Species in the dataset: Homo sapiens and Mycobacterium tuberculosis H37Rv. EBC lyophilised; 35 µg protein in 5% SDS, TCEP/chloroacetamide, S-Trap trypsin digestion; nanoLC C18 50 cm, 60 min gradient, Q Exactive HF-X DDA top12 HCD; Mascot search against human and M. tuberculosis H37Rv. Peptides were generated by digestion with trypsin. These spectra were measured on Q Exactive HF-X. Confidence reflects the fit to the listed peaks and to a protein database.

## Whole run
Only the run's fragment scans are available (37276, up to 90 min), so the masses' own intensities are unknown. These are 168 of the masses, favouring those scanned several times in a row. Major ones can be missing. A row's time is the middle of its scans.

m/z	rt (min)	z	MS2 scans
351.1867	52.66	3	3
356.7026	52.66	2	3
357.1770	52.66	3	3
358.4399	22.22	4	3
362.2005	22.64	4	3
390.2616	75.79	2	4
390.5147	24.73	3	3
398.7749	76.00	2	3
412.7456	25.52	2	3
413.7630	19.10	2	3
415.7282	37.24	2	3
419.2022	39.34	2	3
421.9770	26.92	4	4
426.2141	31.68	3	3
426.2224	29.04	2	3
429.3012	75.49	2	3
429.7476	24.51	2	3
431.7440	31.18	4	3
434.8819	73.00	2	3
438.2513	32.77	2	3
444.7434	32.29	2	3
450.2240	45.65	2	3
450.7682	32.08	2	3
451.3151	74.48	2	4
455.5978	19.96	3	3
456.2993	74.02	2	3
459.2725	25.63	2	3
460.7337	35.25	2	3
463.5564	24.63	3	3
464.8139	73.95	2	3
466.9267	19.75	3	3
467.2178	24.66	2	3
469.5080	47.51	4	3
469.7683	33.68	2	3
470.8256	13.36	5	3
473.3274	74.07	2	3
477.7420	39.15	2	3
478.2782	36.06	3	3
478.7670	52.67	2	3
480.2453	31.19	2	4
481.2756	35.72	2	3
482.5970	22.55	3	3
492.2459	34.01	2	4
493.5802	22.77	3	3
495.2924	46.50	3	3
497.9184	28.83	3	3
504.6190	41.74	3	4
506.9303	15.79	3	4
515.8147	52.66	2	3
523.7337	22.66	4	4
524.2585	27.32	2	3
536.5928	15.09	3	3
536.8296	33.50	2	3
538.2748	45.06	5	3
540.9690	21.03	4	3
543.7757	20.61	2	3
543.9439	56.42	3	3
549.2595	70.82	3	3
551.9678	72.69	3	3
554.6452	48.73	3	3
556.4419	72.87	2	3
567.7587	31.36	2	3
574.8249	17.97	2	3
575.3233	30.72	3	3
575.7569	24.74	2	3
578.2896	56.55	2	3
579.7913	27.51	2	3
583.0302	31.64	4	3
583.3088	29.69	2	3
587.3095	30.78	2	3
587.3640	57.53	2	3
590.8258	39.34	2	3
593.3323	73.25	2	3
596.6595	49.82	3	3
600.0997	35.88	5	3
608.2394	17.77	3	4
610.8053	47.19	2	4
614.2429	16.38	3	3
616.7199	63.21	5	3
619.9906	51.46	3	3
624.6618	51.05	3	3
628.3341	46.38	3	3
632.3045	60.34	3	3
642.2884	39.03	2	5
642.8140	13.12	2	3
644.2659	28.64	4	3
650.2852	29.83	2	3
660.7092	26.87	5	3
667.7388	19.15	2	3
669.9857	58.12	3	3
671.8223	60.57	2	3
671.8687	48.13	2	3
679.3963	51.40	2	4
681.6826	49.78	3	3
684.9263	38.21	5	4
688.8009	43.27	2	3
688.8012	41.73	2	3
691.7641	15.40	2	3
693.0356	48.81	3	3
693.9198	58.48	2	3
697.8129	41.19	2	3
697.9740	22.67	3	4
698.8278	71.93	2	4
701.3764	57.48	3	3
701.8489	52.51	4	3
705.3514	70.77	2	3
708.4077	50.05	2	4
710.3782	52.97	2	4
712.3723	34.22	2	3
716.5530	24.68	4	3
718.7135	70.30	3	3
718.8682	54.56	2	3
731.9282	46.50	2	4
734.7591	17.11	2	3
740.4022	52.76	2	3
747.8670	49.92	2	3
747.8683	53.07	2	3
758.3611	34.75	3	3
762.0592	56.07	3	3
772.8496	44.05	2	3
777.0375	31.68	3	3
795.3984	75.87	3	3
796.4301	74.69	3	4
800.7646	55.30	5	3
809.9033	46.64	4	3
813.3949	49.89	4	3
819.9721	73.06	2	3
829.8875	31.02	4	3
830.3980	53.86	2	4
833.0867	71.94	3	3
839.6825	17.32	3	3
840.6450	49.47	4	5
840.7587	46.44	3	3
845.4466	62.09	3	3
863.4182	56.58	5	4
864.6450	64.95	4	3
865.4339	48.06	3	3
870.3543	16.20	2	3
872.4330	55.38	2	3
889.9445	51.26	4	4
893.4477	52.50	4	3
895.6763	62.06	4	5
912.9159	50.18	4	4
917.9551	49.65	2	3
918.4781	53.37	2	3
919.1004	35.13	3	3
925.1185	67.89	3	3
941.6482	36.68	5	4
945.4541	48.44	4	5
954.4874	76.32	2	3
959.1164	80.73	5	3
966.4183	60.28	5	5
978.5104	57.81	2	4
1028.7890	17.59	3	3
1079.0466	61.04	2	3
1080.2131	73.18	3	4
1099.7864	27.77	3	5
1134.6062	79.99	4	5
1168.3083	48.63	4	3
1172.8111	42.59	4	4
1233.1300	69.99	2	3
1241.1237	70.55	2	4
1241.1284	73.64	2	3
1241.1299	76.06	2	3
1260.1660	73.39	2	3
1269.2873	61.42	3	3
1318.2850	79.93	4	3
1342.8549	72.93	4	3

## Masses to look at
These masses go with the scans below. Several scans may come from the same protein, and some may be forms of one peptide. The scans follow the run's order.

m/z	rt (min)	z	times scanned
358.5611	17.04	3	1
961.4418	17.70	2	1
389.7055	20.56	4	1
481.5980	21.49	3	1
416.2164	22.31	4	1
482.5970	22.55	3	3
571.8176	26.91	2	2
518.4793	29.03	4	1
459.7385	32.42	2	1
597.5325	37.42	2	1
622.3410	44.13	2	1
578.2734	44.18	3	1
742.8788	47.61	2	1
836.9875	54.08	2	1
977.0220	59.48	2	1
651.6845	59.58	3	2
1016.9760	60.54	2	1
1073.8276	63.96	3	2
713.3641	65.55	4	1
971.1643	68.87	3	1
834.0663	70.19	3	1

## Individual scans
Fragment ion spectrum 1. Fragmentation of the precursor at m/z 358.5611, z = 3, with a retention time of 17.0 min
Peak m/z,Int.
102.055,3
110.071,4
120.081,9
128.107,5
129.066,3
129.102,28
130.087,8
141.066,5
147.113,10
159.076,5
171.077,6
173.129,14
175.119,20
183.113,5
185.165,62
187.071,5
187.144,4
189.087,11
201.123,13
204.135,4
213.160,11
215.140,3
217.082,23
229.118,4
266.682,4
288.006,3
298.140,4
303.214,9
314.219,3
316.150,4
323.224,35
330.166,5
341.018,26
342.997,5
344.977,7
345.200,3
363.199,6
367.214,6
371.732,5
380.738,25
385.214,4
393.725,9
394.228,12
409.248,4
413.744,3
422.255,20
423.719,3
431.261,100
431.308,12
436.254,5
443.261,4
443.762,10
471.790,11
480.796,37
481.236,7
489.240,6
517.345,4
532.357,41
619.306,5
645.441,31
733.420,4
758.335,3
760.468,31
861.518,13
Ion assignments: no ion series assigned
Match: unassigned

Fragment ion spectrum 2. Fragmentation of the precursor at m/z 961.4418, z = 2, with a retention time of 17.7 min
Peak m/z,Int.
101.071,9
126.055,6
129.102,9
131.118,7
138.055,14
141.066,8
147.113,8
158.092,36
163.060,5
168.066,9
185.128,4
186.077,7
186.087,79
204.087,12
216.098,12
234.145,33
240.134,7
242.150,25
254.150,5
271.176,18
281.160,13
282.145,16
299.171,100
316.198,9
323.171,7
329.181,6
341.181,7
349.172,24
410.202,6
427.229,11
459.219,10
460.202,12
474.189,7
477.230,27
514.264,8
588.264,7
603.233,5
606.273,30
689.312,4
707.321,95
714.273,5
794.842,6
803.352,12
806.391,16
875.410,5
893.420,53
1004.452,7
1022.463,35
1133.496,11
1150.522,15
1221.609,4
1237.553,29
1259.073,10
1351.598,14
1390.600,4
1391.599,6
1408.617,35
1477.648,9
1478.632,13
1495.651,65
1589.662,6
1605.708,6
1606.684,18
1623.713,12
Ion assignments: 299.171 [b3]; 707.321 [y6]; 186.087 [b2]; 1495.651 [y14]; 893.420 [y8]; 158.092 [a2]; 1022.463 [y9]; 1408.617 [y13]; 234.145 [y2]; 606.273 [y5]; 1237.553 [y11]; 477.230 [y4]; 242.150 [internal LQ]; 349.172 [y3]; 1606.684 [y15-NH3]; 271.176 [a3]; 282.145 [b3-NH3]; 806.391 [y7]; 1150.522 [y10]; 1351.598 [y12]; 1478.632 [y14-NH3]; 281.160 [b3-H2O]; 1623.713 [y15]; 460.202 [y4-NH3]; 216.098 [internal QS]; 803.352 [y15-H2O++]; 1133.496 [y10-NH3]; 427.229 [b4]; 459.219 [y4-H2O]; 101.071 [immonium Q]; 129.102 [y1-H2O]; 1477.648 [y14-H2O]; 514.264 [b5]; 147.113 [y1]; 588.264 [y5-H2O]; 1004.452 [y9-H2O]; 1391.599 [y13-NH3]; 410.202 [b4-NH3]; 329.181 [internal LQS]; 1605.708 [y15-H2O]; 875.410 [y8-H2O]; 1390.600 [y13-H2O]; 185.128 [internal AL]; 689.312 [y6-H2O]
Match: NALQSGNSQESVTEQDSK, very high
Protein: Immunoglobulin kappa light chain (P0DOX7) (or a close relative)

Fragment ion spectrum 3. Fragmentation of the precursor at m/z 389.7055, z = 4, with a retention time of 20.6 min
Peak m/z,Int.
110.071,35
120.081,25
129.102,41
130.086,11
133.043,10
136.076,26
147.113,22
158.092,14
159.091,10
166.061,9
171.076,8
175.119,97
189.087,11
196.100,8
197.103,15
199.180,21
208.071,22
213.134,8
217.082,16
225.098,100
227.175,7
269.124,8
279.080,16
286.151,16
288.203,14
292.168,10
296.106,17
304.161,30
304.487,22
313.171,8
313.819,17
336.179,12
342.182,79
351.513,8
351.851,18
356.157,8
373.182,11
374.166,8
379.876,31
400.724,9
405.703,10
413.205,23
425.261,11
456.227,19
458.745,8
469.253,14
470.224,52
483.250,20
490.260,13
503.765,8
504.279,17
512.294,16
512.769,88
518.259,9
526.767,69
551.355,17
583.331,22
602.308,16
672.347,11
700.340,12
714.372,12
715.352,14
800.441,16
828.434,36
Ion assignments: 225.098 [b2]; 175.119 [y1]; 526.767 [b8++]; 470.224 [b7++]; 110.071 [immonium H]; 304.161 [y2]; 313.819 [b7+++]; 504.279 [y4]; 602.308 [y9++]; 286.151 [y2-H2O]; 197.103 [a2]; 158.092 [y1-NH3]; 490.260 [y11+++]; 373.182 [y3-H2O]; 159.091 [immonium W]; 405.703 [b6++]; 196.100 [y3++]; 351.513 [b8+++]; 374.166 [y3-NH3]
Match: SHKWDRELISER, very high
Protein: Hemopexin (HPX, P02790)
Probable co-eluting peptide: C[Carbamidomethyl]YEMASHLR, charge 3, m/z 389.51; its peaks: 288.203 [y2]; 425.261 [y3]; 512.294 [y4]; 583.331 [y5]; 714.372 [y6]

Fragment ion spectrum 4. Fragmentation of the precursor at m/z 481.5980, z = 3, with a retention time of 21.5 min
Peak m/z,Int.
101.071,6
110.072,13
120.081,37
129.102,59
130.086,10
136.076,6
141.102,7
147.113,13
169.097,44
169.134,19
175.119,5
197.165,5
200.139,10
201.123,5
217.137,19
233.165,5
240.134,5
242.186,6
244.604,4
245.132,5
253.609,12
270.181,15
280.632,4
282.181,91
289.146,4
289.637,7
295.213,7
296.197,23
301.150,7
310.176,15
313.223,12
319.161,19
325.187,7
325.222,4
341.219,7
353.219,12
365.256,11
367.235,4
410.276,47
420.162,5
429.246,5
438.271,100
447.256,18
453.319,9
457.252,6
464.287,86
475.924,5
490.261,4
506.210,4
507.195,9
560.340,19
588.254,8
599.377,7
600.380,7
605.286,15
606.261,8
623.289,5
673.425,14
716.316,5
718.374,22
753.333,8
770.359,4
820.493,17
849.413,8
Ion assignments: 129.102 [y1-H2O]; 120.081 [immonium F]; 319.161 [y3]; 560.340 [y5]; 447.256 [y4]; 820.493 [y7]; 673.425 [y6]; 147.113 [y1]; 110.072 [immonium H]; 253.609 [b5-H2O++]; 130.086 [y1-NH3]; 507.195 [b5-NH3]; 753.333 [b7-NH3]; 606.261 [b6-NH3]; 301.150 [y3-H2O]; 101.071 [a1]; 429.246 [y4-H2O]; 420.162 [b4-NH3]; 623.289 [b6]; 475.924 [precursor-NH3+++]; 770.359 [b7]; 506.210 [b5-H2O]
Match: QGHNSVFLIKGDK, very high
Protein: Hemopexin (HPX, P02790)

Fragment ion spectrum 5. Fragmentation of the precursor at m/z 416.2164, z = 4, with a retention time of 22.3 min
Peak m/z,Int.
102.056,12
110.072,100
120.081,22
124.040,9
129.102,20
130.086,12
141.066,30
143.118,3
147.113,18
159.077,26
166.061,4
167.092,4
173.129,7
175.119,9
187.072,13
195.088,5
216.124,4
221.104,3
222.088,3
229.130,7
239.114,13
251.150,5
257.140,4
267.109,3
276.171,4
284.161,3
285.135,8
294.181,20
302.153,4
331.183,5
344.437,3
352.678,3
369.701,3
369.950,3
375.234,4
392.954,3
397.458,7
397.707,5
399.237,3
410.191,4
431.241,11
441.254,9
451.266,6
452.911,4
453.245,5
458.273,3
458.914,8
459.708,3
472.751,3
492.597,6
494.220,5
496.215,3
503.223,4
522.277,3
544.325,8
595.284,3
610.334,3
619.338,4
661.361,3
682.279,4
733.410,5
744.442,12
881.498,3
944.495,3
Ion assignments: 110.072 [immonium H]; 159.077 [a2]; 120.081 [immonium F]; 294.181 [y2]; 129.102 [y1-H2O]; 147.113 [y1]; 187.072 [b2]; 239.114 [internal TH]; 744.442 [y6]; 102.056 [immonium E]; 130.086 [y1-NH3]; 431.241 [y3]; 441.254 [y7++]; 458.914 [y11+++]; 544.325 [y4]; 285.135 [internal HF]; 451.266 [internal HSIL]; 492.597 [y12+++]; 251.150 [internal LH]; 494.220 [b9-H2O++]; 682.279 [b6]; 216.124 [y3++]; 257.140 [internal HF-CO]; 276.171 [y2-H2O]; 619.338 [y10++]; 503.223 [b9++]; 496.215 [internal THEQ]; 610.334 [y10-H2O++]; 369.950 [y12++++ isotope]; 267.109 [internal HE]; 881.498 [y7]; 369.701 [y12++++]; 221.104 [internal TH-H2O]; 344.437 [y11++++]; 459.708 [b8++]
Match: GETHEQVHSILHFK, very high
Protein: Heparin cofactor 2 (SERPIND1, P05546)

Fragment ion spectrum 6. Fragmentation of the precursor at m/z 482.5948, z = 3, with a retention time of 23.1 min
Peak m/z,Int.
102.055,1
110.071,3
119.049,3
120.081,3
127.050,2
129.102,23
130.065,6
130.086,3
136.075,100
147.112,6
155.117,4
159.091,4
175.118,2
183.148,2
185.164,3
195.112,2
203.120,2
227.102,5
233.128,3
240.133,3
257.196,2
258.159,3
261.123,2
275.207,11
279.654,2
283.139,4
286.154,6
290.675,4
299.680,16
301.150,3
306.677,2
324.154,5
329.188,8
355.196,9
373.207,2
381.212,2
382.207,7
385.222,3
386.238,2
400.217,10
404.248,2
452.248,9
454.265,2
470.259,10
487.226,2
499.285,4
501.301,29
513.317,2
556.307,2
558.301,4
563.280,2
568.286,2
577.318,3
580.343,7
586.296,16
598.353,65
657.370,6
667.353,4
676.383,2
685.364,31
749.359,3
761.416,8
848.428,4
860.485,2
Ion assignments: 136.075 [immonium Y]; 598.353 [y5]; 685.364 [b6]; 501.301 [y4]; 129.102 [y1-H2O]; 299.680 [y5++]; 586.296 [b5]; 275.207 [y2]; 400.217 [b4]; 452.248 [internal PPEK]; 355.196 [internal PEK]; 761.416 [y6]; 382.207 [b4-H2O]; 580.343 [y5-H2O]; 657.370 [a6]; 147.112 [y1]; 286.154 [internal VW]; 227.102 [internal PE]; 324.154 [internal PPE]; 159.091 [immonium W]; 290.675 [y5-H2O++]; 848.428 [b7]; 283.139 [b3-H2O]; 558.301 [a5]; 667.353 [b6-H2O]; 301.150 [b3]; 233.128 [internal YP-CO]; 258.159 [internal VW-CO]; 130.086 [y1-NH3]; 385.222 [internal VWV]; 513.317 [internal KVWV]; 381.212 [y6++]; 261.123 [internal YP]; 257.196 [y2-H2O]; 404.248 [y3]; 568.286 [b5-H2O]; 386.238 [y3-H2O]; 860.485 [y7]; 195.112 [internal PP]; 102.055 [immonium E]
Match: GDKVWVYPPEKK, very high
Protein: Hemopexin (HPX, P02790)

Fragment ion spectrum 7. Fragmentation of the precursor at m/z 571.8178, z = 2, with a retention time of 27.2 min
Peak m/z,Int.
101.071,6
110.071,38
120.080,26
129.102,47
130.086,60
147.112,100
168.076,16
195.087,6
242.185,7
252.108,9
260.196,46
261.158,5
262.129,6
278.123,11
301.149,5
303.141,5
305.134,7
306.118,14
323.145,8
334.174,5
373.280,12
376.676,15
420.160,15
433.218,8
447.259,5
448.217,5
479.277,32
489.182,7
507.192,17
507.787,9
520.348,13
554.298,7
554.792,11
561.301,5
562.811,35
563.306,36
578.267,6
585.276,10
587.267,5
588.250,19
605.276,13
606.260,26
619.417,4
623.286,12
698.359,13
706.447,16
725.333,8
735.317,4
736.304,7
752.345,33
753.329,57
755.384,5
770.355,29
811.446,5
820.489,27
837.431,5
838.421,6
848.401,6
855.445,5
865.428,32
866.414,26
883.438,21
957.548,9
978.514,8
Against scan 4, this peptide measures about 300.15 Da lighter. Recurring here: that scan's b6, b7 and y1. Shifted by that mass: scan 4's y5 to 260.196 (y2 here), y6 to 373.280 (y3 here), y7 to 520.348 (y4 here).
Ion assignments: 147.112 [y1]; 130.086 [y1-NH3]; 753.329 [b7-NH3]; 129.102 [y1-H2O]; 260.196 [y2]; 110.071 [immonium H]; 563.306 [precursor-NH3++]; 562.811 [precursor-H2O++]; 752.345 [b7-H2O]; 479.277 [y8++]; 865.428 [b8-H2O]; 770.355 [b7]; 820.489 [y7]; 120.080 [immonium F]; 606.260 [b6-NH3]; 866.414 [b8-NH3]; 883.438 [b8]; 507.192 [b5-NH3]; 168.076 [b2-H2O]; 706.447 [y6]; 420.160 [b4-NH3]; 376.676 [b7-H2O++]; 306.118 [b3-NH3]; 605.276 [b6-H2O]; 520.348 [y4]; 373.280 [y3]; 623.286 [b6]; 957.548 [y8]; 252.108 [internal HN]; 507.787 [y9++]; 323.145 [b3]; 433.218 [b8-H2O++]; 978.514 [b9-H2O]; 305.134 [b3-H2O]; 242.185 [y2-H2O]; 195.087 [internal GH]; 101.071 [a1]; 301.149 [internal NSV]; 448.217 [internal NSVF]; 334.174 [internal SVF]; 447.259 [internal SVFL]; 855.445 [a8]; 303.141 [b6-H2O++]; 261.158 [internal FL]; 619.417 [y5]
Match: QGHNSVFLIK, very high
Protein: Hemopexin (HPX, P02790)

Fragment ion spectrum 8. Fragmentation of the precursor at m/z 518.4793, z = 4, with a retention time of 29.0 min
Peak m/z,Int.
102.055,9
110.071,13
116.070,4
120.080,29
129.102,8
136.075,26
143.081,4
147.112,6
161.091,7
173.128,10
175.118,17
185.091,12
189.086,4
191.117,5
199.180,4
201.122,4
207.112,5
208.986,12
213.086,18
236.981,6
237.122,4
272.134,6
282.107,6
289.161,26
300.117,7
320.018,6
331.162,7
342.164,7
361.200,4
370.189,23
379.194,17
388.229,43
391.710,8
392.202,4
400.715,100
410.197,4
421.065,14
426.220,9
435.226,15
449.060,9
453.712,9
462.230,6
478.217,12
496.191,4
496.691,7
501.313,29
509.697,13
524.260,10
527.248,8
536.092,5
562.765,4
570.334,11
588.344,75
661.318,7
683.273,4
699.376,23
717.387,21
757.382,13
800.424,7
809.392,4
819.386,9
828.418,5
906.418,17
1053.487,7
Ion assignments: 120.080 [immonium F]; 136.075 [immonium Y]; 175.118 [y1]; 906.418 [y7]; 110.071 [immonium H]; 524.260 [y3]; 819.386 [y6]; 453.712 [y7++]; 527.248 [y8++]; 161.091 [a2]; 661.318 [y4]; 1053.487 [y8]; 331.162 [y4++]; 361.200 [y2]; 410.197 [y6++]; 562.765 [y9++]; 189.086 [b2]; 683.273 [b7]
Match: TSDNHGATYAFSGTHYWR, very high
Protein: Hemopexin (HPX, P02790)

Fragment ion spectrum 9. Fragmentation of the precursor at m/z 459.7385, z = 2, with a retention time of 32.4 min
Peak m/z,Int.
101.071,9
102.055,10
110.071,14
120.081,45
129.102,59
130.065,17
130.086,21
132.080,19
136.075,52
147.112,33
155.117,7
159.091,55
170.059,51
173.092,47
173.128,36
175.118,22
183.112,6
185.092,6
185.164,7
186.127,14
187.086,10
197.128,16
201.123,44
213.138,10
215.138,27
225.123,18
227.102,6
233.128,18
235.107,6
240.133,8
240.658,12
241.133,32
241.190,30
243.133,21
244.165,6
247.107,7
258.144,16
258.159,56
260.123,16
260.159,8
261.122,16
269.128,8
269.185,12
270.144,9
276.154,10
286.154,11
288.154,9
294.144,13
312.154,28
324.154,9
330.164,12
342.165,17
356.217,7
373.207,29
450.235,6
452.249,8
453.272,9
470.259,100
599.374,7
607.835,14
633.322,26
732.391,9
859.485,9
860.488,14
Ion assignments: 470.259 [y4]; 129.102 [y1-H2O]; 258.159 [a2]; 159.091 [immonium W]; 136.075 [immonium Y]; 147.112 [y1]; 373.207 [y3]; 633.322 [y5]; 130.086 [y1-NH3]; 258.144 [y2-H2O]; 286.154 [b2]; 102.055 [immonium E]; 276.154 [y2]; 324.154 [internal PPE]; 732.391 [y6]; 452.249 [y4-H2O]
Match: WVYPPEK, very high
Protein: Hemopexin (HPX, P02790)

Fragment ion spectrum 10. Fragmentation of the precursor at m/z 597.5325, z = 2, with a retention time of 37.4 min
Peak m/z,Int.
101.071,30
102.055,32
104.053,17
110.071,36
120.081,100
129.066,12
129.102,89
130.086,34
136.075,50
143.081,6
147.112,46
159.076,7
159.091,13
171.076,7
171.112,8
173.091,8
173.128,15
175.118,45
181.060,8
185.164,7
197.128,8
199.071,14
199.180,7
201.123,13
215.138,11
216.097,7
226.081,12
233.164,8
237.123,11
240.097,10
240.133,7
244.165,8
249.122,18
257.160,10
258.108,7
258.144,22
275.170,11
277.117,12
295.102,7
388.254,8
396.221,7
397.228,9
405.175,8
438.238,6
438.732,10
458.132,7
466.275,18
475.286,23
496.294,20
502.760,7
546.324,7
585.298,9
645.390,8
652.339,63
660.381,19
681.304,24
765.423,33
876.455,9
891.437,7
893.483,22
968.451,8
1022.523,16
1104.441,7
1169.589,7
Ion assignments: no ion series assigned
Match: none found

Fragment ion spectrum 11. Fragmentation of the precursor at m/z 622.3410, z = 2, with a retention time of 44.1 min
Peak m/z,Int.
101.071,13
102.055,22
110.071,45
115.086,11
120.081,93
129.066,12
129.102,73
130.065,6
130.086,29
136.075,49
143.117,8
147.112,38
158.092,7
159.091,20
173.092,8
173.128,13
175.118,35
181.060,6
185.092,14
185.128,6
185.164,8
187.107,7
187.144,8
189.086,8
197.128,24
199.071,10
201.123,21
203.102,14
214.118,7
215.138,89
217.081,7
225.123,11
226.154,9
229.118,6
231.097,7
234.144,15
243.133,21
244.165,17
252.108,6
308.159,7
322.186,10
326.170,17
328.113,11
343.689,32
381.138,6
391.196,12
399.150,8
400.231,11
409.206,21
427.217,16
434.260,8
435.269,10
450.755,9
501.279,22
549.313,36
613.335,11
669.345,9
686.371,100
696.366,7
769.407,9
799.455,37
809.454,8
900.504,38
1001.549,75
Ion assignments: 686.371 [y5]; 120.081 [immonium F]; 215.138 [a2]; 1001.549 [y8]; 110.071 [immonium H]; 900.504 [y7]; 799.455 [y6]; 549.313 [y4]; 175.118 [y1]; 343.689 [y5++]; 102.055 [a1]; 501.279 [y8++]; 243.133 [b2]; 326.170 [b3-H2O]; 427.217 [b4-H2O]; 185.092 [internal TT-H2O]; 203.102 [internal TT]; 613.335 [precursor-H2O++]; 225.123 [b2-H2O]; 400.231 [y6++]; 435.269 [y3]; 322.186 [y2]; 669.345 [y5-NH3]; 450.755 [y7++]; 158.092 [y1-NH3]; 252.108 [internal HN]
Match: EITTIHNLFR, very high
Protein: Heparin cofactor 2 (SERPIND1, P05546)

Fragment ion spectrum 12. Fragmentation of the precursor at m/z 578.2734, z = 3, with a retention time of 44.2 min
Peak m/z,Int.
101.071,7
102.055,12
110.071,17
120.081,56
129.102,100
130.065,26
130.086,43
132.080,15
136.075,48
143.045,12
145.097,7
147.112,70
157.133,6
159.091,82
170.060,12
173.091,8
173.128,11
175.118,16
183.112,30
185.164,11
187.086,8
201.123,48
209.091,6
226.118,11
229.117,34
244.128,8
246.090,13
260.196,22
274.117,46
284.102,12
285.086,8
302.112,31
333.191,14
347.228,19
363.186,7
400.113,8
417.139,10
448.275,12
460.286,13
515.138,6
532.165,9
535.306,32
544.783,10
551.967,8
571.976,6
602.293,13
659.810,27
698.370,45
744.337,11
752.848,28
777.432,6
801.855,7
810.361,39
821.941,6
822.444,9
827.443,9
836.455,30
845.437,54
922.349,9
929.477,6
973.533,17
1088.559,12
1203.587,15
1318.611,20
Ion assignments: 129.102 [y1-H2O]; 159.091 [immonium W]; 147.112 [y1]; 120.081 [immonium F]; 845.437 [y7]; 201.123 [a2]; 136.075 [immonium Y]; 274.117 [internal DW-CO]; 698.370 [y6]; 130.086 [y1-NH3]; 810.361 [y13++]; 229.117 [b2]; 535.306 [y5]; 302.112 [internal DW]; 752.848 [y12++]; 659.810 [y11++]; 260.196 [y2]; 1318.611 [y11]; 347.228 [y3]; 973.533 [y8]; 1203.587 [y10]; 602.293 [y10++]; 1088.559 [y9]; 448.275 [y4]; 744.337 [y12-NH3++]; 417.139 [internal DWD]; 544.783 [y9++]; 532.165 [internal DWDD]; 244.128 [internal DK]; 801.855 [y13-NH3++]
Match: IDWDDDKFYSTSLK, very high
Protein: Immunoglobulin heavy variable 2-70D (IGHV2-70D, A0A0C4DH43)

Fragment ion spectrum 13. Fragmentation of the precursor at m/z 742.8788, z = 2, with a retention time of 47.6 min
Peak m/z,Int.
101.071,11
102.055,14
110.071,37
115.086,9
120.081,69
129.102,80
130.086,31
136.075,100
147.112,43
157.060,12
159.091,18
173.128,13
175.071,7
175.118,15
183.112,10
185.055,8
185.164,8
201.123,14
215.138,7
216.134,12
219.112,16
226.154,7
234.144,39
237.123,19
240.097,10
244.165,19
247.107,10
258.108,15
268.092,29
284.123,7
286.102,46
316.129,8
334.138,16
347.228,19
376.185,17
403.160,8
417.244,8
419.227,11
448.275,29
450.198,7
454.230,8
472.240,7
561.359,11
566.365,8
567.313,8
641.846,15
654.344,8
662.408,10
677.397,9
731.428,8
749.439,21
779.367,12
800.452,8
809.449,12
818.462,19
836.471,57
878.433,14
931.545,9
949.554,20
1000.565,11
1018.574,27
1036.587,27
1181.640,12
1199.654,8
Ion assignments: 136.075 [immonium Y]; 129.102 [y1-H2O]; 836.471 [y8]; 286.102 [b3]; 147.112 [y1]; 234.144 [y2]; 130.086 [y1-NH3]; 268.092 [b3-H2O]; 448.275 [y4]; 1036.587 [y10]; 1018.574 [y10-H2O]; 749.439 [y7]; 949.554 [y9]; 818.462 [y8-H2O]; 347.228 [y3]; 334.138 [internal ST[Dehydrated]Y]; 219.112 [internal T[Dehydrated]Y-CO]; 641.846 [y12++]; 258.108 [a3]; 201.123 [internal SL]; 173.128 [internal SL-CO]; 216.134 [y2-H2O]; 1181.640 [y11-H2O]; 561.359 [y5]; 247.107 [internal T[Dehydrated]Y]; 662.408 [y6]; 183.112 [internal SL-H2O]; 931.545 [y9-H2O]; 1199.654 [y11]; 185.055 [b2-H2O]; 316.129 [internal ST[Dehydrated]Y-H2O]; 731.428 [y7-H2O]; 175.071 [a2]; 215.138 [internal TL]
Match: DST[Dehydrated]YSLSSTLTLSK, low; D[Dehydrated]STYSLSSTLTLSK, very low; DS[Dehydrated]TYSLSSTLTLSK, very low
These differ only in where the modification sits.
Protein: Immunoglobulin kappa light chain (P0DOX7) (or a close relative)

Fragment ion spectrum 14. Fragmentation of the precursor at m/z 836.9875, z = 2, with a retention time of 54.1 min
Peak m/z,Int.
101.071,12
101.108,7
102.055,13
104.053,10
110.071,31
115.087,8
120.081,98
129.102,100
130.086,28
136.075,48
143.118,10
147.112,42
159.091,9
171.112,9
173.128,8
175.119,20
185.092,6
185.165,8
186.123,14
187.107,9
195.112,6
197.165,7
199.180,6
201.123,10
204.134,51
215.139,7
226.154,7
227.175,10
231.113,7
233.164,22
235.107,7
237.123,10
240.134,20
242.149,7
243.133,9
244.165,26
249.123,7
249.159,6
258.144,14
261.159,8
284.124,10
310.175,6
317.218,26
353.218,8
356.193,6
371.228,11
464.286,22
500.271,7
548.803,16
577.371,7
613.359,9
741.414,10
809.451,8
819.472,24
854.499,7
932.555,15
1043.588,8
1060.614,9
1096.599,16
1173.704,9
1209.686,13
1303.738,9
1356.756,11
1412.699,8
Ion assignments: 129.102 [y1-H2O]; 120.081 [immonium F]; 204.134 [y2]; 147.112 [y1]; 130.086 [y1-NH3]; 317.218 [y3]; 819.472 [y8]; 233.164 [internal LF-CO]; 464.286 [y4]; 240.134 [b2-H2O]; 548.803 [b10++]; 1096.599 [b10]; 932.555 [y9]; 186.123 [y2-H2O]; 258.144 [b2]; 102.055 [immonium E]; 1209.686 [b11]; 101.071 [immonium Q]; 1356.756 [b12]; 371.228 [b3]; 741.414 [b6]; 143.118 [internal IG-CO]; 171.112 [internal IG]; 187.107 [y2-NH3]; 243.133 [internal EL]; 1060.614 [y10]; 1173.704 [y11]; 613.359 [b5]; 261.159 [internal LF]; 353.218 [b3-H2O]; 1043.588 [y10-NH3]; 215.139 [internal EL-CO]; 577.371 [y5]; 854.499 [b7]; 500.271 [b4]; 242.149 [internal LQ]; 101.108 [a1]; 356.193 [internal IGNA]
Match: KELELQIGNALFIGK, very high
Protein: Thyroxine-binding globulin (SERPINA7, P05543)

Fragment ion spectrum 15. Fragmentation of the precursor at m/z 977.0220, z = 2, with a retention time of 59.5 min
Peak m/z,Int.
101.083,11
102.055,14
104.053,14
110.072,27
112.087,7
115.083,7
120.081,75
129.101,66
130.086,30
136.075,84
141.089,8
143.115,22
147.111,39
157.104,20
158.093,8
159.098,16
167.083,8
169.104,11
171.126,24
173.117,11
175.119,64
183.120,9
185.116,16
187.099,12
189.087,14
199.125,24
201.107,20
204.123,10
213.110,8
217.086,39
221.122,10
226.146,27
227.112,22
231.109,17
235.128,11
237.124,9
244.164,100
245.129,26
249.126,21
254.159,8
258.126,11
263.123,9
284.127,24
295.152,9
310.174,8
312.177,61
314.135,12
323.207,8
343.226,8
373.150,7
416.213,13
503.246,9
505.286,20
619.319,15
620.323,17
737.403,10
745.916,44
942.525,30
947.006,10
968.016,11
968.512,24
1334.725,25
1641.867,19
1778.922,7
Ion assignments: 136.075 [immonium Y]; 120.081 [immonium F]; 175.119 [y1]; 312.177 [y2]; 745.916 [y11++]; 110.072 [immonium H]; 1334.725 [y10]; 968.512 [precursor-NH3++]; 249.126 [b2]; 1641.867 [b13]; 619.319 [b5]; 102.055 [immonium E]; 968.016 [precursor-H2O++]; 737.403 [y11-NH3++]; 295.152 [y2-NH3]; 158.093 [y1-NH3]; 112.087 [immonium R-NH3]; 1778.922 [b14]
Match: FTVDRPFLFLIYEHR, high
Protein: Heparin cofactor 2 (SERPIND1, P05546)

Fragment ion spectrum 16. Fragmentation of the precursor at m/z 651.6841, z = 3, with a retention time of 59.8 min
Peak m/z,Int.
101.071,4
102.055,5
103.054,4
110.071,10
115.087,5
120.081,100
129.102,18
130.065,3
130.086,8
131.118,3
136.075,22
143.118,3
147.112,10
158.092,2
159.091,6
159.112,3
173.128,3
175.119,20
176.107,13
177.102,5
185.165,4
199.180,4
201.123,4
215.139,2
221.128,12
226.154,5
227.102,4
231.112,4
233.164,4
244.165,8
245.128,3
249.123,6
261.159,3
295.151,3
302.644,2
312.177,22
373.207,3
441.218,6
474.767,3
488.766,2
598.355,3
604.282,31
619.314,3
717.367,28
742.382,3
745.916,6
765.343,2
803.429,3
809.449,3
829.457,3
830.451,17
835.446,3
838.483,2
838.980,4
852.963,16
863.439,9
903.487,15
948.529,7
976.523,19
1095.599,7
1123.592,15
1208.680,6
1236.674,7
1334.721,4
Same neutral mass as scan 15, at another charge and at about the same time. Recurring here: that scan's b2, b5, y1, y2, y10 and y11++.
Ion assignments: 120.081 [immonium F]; 604.282 [y4]; 717.367 [y5]; 312.177 [y2]; 136.075 [immonium Y]; 175.119 [y1]; 976.523 [b8]; 830.451 [y6]; 852.963 [y13++]; 903.487 [y14++]; 1123.592 [b9]; 221.128 [a2]; 110.071 [immonium H]; 863.439 [b7]; 1095.599 [a9]; 1236.674 [b10]; 948.529 [a8]; 249.123 [b2]; 745.916 [y11++]; 441.218 [y3]; 1208.680 [a10]; 102.055 [immonium E]; 231.112 [b2-H2O]; 233.164 [internal FL-CO]; 1334.721 [y10]; 201.123 [internal TV]; 803.429 [y12++]; 835.446 [a7]; 619.314 [b5]; 261.159 [internal FL]; 245.128 [internal PF]; 295.151 [y2-NH3]; 173.128 [internal TV-CO]; 302.644 [y4++]; 488.766 [b8++]; 158.092 [y1-NH3]
Match: FTVDRPFLFLIYEHR, very high
Protein: Heparin cofactor 2 (SERPIND1, P05546)

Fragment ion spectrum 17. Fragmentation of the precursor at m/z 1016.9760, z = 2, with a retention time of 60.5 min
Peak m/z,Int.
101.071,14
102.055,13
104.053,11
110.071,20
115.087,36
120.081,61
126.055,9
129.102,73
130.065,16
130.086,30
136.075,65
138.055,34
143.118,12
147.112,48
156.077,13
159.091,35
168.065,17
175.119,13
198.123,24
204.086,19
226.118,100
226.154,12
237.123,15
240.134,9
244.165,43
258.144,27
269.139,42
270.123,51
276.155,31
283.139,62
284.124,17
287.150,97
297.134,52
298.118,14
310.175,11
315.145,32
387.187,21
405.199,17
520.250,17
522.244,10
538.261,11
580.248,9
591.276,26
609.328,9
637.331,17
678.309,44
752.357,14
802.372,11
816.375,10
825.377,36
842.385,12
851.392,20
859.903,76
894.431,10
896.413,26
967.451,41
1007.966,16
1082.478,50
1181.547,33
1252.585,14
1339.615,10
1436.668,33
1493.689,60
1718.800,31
Ion assignments: 226.118 [internal PQ]; 287.150 [a2]; 859.903 [y16++]; 129.102 [y1-H2O]; 283.139 [internal PQG]; 120.081 [immonium F]; 1493.689 [y14]; 297.134 [b2-H2O]; 1082.478 [y9]; 147.112 [y1]; 678.309 [y5]; 967.451 [y8]; 825.377 [y6]; 159.091 [immonium W]; 1181.547 [y10]; 1436.668 [y13]; 315.145 [b2]; 276.155 [y2]; 1718.800 [y16]; 130.086 [y1-NH3]; 258.144 [y2-H2O]; 896.413 [y7]; 591.276 [y4]; 198.123 [internal PQ-CO]; 387.187 [y3-H2O]; 851.392 [y16-NH3++]; 405.199 [y3]; 1007.966 [precursor-H2O++]; 101.071 [a1]; 1252.585 [y11]; 298.118 [b2-NH3]; 102.055 [immonium E]; 538.261 [internal PQGPSA]; 802.372 [y15-H2O++]; 522.244 [b4-H2O]; 1339.615 [y12]; 580.248 [b5-NH3]
Match: QWPQGPSAVDAAFSWEEK, very high
Protein: Hemopexin (HPX, P02790)

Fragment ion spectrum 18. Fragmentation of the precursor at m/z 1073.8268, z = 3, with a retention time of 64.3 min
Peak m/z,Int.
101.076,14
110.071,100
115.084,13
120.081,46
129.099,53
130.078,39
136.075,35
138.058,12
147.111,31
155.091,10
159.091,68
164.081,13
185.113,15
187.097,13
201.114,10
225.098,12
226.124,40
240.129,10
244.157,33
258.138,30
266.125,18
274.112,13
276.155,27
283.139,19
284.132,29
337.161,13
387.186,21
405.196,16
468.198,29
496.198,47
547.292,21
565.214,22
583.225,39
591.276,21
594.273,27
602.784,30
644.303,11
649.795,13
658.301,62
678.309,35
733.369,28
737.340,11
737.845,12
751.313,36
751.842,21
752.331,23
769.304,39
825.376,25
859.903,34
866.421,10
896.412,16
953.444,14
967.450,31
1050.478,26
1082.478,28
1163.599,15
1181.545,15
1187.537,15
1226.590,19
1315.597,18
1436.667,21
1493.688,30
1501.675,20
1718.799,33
Compared with scan 17, this peptide measures about 1186.52 Da heavier. Shared peaks include that scan's y7, y8, y9, y10, y13, y14, y16 and y16++. Moved by the same mass: that scan's b2 to 1501.675 (b12 here).
Ion assignments: 110.071 [immonium H]; 159.091 [immonium W]; 658.301 [b11++]; 496.198 [b4]; 120.081 [immonium F]; 769.304 [b6]; 583.225 [b5]; 678.309 [y5]; 859.903 [y16++]; 1718.799 [y16]; 967.450 [y8]; 147.111 [y1]; 1493.688 [y14]; 468.198 [a4]; 1082.478 [y9]; 594.273 [b10++]; 276.155 [y2]; 1050.478 [b9]; 825.376 [y6]; 565.214 [b5-H2O]; 591.276 [y4]; 387.186 [y3-H2O]; 1436.667 [y13]; 1501.675 [b12]; 283.139 [internal PQG]; 1315.597 [b11]; 266.125 [internal HQ]; 405.196 [y3]; 896.412 [y7]; 1181.545 [y10]; 1187.537 [b10]; 337.161 [internal AHQ]; 225.098 [internal HS]
Match: DGWHSWPIAHQWPQGPSAVDAAFSWEEK, very high
Protein: Hemopexin (HPX, P02790)

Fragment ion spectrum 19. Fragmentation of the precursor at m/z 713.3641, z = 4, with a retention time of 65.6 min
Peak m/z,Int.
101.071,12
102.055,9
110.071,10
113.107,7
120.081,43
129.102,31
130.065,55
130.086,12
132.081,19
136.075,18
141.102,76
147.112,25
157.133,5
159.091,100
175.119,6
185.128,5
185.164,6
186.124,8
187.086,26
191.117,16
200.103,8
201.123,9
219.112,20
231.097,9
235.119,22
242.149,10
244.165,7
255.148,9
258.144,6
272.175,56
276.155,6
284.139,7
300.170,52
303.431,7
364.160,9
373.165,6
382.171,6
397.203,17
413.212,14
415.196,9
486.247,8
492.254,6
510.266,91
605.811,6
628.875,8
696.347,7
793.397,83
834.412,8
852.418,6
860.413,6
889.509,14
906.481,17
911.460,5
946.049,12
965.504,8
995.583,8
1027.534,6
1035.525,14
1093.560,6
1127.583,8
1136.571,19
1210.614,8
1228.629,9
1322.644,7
Ion assignments: 159.091 [immonium W]; 510.266 [y4]; 793.397 [y6]; 272.175 [a2]; 300.170 [b2]; 129.102 [y1-H2O]; 147.112 [y1]; 235.119 [internal PH]; 1136.571 [y9]; 397.203 [y6++]; 906.481 [y7]; 1035.525 [y8]; 413.212 [y3]; 130.086 [y1-NH3]; 101.071 [immonium Q]; 110.071 [immonium H]; 231.097 [internal TE]; 415.196 [internal WLD]; 102.055 [immonium E]; 1228.629 [b10]; 364.160 [internal PHE]; 486.247 [b3]; 1210.614 [b10-H2O]; 200.103 [internal AQ]; 1322.644 [y10]; 284.139 [internal PW]; 696.347 [y5]; 605.811 [b10-H2O++]; 276.155 [y2]; 258.144 [y2-H2O]; 492.254 [y4-H2O]; 373.165 [internal WW]
Match: LWWLDLK[Carboxymethyl]SGAQATWTELPWPHEK, moderate
Protein: Hemopexin (HPX, P02790), if the peptide is right

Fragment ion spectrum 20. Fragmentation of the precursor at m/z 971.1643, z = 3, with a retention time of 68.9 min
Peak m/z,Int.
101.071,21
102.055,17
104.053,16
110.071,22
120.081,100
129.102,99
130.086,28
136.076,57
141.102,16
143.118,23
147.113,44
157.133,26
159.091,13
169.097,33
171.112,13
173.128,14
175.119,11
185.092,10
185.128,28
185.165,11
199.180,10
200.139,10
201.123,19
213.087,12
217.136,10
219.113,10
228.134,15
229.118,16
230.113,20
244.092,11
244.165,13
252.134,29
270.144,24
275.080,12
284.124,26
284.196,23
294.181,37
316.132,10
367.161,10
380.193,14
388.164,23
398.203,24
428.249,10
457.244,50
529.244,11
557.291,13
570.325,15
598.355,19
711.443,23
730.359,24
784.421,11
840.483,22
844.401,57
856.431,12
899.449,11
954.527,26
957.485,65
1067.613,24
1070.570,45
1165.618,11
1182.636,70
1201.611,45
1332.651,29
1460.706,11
Ion assignments: 120.081 [immonium F]; 129.102 [y1-H2O]; 1182.636 [b11]; 957.485 [y7]; 136.076 [immonium Y]; 844.401 [y6]; 457.244 [y3]; 1070.570 [y8]; 1201.611 [y9]; 147.113 [y1]; 294.181 [y2]; 169.097 [internal PA]; 252.134 [internal PAT-H2O]; 1332.651 [y10]; 130.086 [y1-NH3]; 185.128 [internal AL]; 157.133 [internal AL-CO]; 284.124 [internal DPA]; 954.527 [b9]; 398.203 [internal PATQ]; 1067.613 [b10]; 730.359 [y5]; 270.144 [internal PAT]; 711.443 [b7]; 143.118 [a2]; 284.196 [b3]; 388.164 [internal LNC[Carbamidomethyl]]; 840.483 [b8]; 101.071 [immonium Q]; 230.113 [internal TQ]; 201.123 [internal ID-CO]; 598.355 [b6]; 102.055 [immonium E]; 141.102 [internal PA-CO]; 104.053 [immonium M]; 229.118 [internal ID]; 570.325 [y4]; 228.134 [internal NI]; 171.112 [b2]; 275.080 [internal NC[Carbamidomethyl]]; 213.087 [internal DP]; 529.244 [internal PATQM]; 244.092 [internal EN]; 1165.618 [b11-NH3]; 1460.706 [y11]; 200.139 [internal NI-CO]; 428.249 [internal IKDA]; 185.092 [internal DP-CO]
Match: GLIKDALENIDPATQMMILNC[Carbamidomethyl]IYFK, very high
Protein: Heparin cofactor 2 (SERPIND1, P05546)

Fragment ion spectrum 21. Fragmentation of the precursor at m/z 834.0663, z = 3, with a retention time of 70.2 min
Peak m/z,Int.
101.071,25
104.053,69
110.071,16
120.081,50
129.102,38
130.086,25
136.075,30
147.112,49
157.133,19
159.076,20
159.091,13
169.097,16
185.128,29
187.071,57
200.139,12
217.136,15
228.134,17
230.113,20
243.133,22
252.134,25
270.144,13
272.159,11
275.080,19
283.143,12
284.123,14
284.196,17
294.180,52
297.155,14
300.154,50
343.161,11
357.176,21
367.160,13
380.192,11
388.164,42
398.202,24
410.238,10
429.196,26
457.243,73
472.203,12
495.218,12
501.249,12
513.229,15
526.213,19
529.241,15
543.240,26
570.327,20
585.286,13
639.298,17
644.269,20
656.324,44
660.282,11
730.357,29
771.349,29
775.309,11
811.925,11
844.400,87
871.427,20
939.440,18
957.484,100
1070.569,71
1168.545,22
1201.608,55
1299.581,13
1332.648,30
Compared with scan 20, the neutral mass is about 411.29 Da lighter. Recurring here: that scan's y3, y4, y5, y6, y7, y8, y9 and y10. Shifted by that mass: that scan's b7 to 300.154 (b3 here), b8 to 429.196 (b4 here), b9 to 543.240 (b5 here), b10 to 656.324 (b6 here), b11 to 771.349 (b7 here).
Ion assignments: 957.484 [y7]; 844.400 [y6]; 457.243 [y3]; 1070.569 [y8]; 104.053 [immonium M]; 187.071 [b2]; 1201.608 [y9]; 294.180 [y2]; 120.081 [immonium F]; 300.154 [b3]; 147.112 [y1]; 656.324 [b6]; 388.164 [internal LNC[Carbamidomethyl]]; 129.102 [y1-H2O]; 136.075 [immonium Y]; 1332.648 [y10]; 771.349 [b7]; 185.128 [internal AL]; 730.357 [y5]; 543.240 [b5]; 429.196 [b4]; 101.071 [immonium Q]; 130.086 [y1-NH3]; 252.134 [internal PAT-H2O]; 398.202 [internal PATQ]; 1168.545 [b11]; 243.133 [internal LE]; 357.176 [internal LEN]; 230.113 [internal TQ]; 159.076 [a2]; 570.327 [y4]; 526.213 [b5-NH3]; 157.133 [internal AL-CO]; 275.080 [internal NC[Carbamidomethyl]]; 939.440 [b9]; 639.298 [b6-NH3]; 228.134 [internal NI]; 169.097 [internal PA]; 529.241 [internal PATQM]; 284.123 [internal DPA]; 1299.581 [b12]; 270.144 [internal PAT]; 472.203 [internal ENID]; 501.249 [internal ILNC[Carbamidomethyl]]; 200.139 [internal NI-CO]; 343.161 [internal NID]; 272.159 [a3]; 660.282 [internal PATQMM]
Match: DALENIDPATQMMILNC[Carbamidomethyl]IYFK, very high
Protein: Heparin cofactor 2 (SERPIND1, P05546)

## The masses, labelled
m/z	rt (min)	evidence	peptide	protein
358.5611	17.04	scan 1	unknown	-
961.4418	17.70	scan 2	NALQSGNSQESVTEQDSK	Immunoglobulin kappa light chain (P0DOX7) (or a close relative)
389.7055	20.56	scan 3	SHKWDRELISER	HPX
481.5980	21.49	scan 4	QGHNSVFLIKGDK	HPX
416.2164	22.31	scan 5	GETHEQVHSILHFK	SERPIND1
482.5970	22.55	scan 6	GDKVWVYPPEKK	HPX
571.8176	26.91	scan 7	QGHNSVFLIK	HPX
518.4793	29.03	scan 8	TSDNHGATYAFSGTHYWR	HPX
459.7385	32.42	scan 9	WVYPPEK	HPX
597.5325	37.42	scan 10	unknown	-
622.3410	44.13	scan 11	EITTIHNLFR	SERPIND1
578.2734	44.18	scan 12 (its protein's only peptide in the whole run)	IDWDDDKFYSTSLK	IGHV2-70D (rests on one peptide)
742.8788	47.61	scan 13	DST[Dehydrated]YSLSSTLTLSK (site uncertain)	Immunoglobulin kappa light chain (P0DOX7) (or a close relative)
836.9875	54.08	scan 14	KELELQIGNALFIGK	SERPINA7
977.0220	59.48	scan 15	FTVDRPFLFLIYEHR	SERPIND1
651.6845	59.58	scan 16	FTVDRPFLFLIYEHR	SERPIND1
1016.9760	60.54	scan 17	QWPQGPSAVDAAFSWEEK	HPX
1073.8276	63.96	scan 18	DGWHSWPIAHQWPQGPSAVDAAFSWEEK	HPX
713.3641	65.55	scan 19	LWWLDLK[Carboxymethyl]SGAQATWTELPWPHEK (uncertain)	HPX, if the peptide is right
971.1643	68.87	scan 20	GLIKDALENIDPATQMMILNC[Carbamidomethyl]IYFK	SERPIND1
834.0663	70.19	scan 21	DALENIDPATQMMILNC[Carbamidomethyl]IYFK	SERPIND1

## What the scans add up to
- Scans 2 and 13: 2 peptides of Immunoglobulin kappa light chain (P0DOX7). These scans cover residues 152-183 of its 214 residues. Each could also come from a close relative.
- Scans 3, 4, 6, 7, 8, 9, 17 and 18: 8 peptides of Hemopexin (HPX, P02790). These scans cover residues 78-89, 103-124, 267-284 and 290-317 of its 462 residues. Scan 19 may belong here too.
- Scans 5, 11, 15, 16, 20 and 21: 5 peptides of Heparin cofactor 2 (SERPIND1, P05546). These scans cover residues 171-184, 194-203, 272-296 and 469-483 of its 499 residues.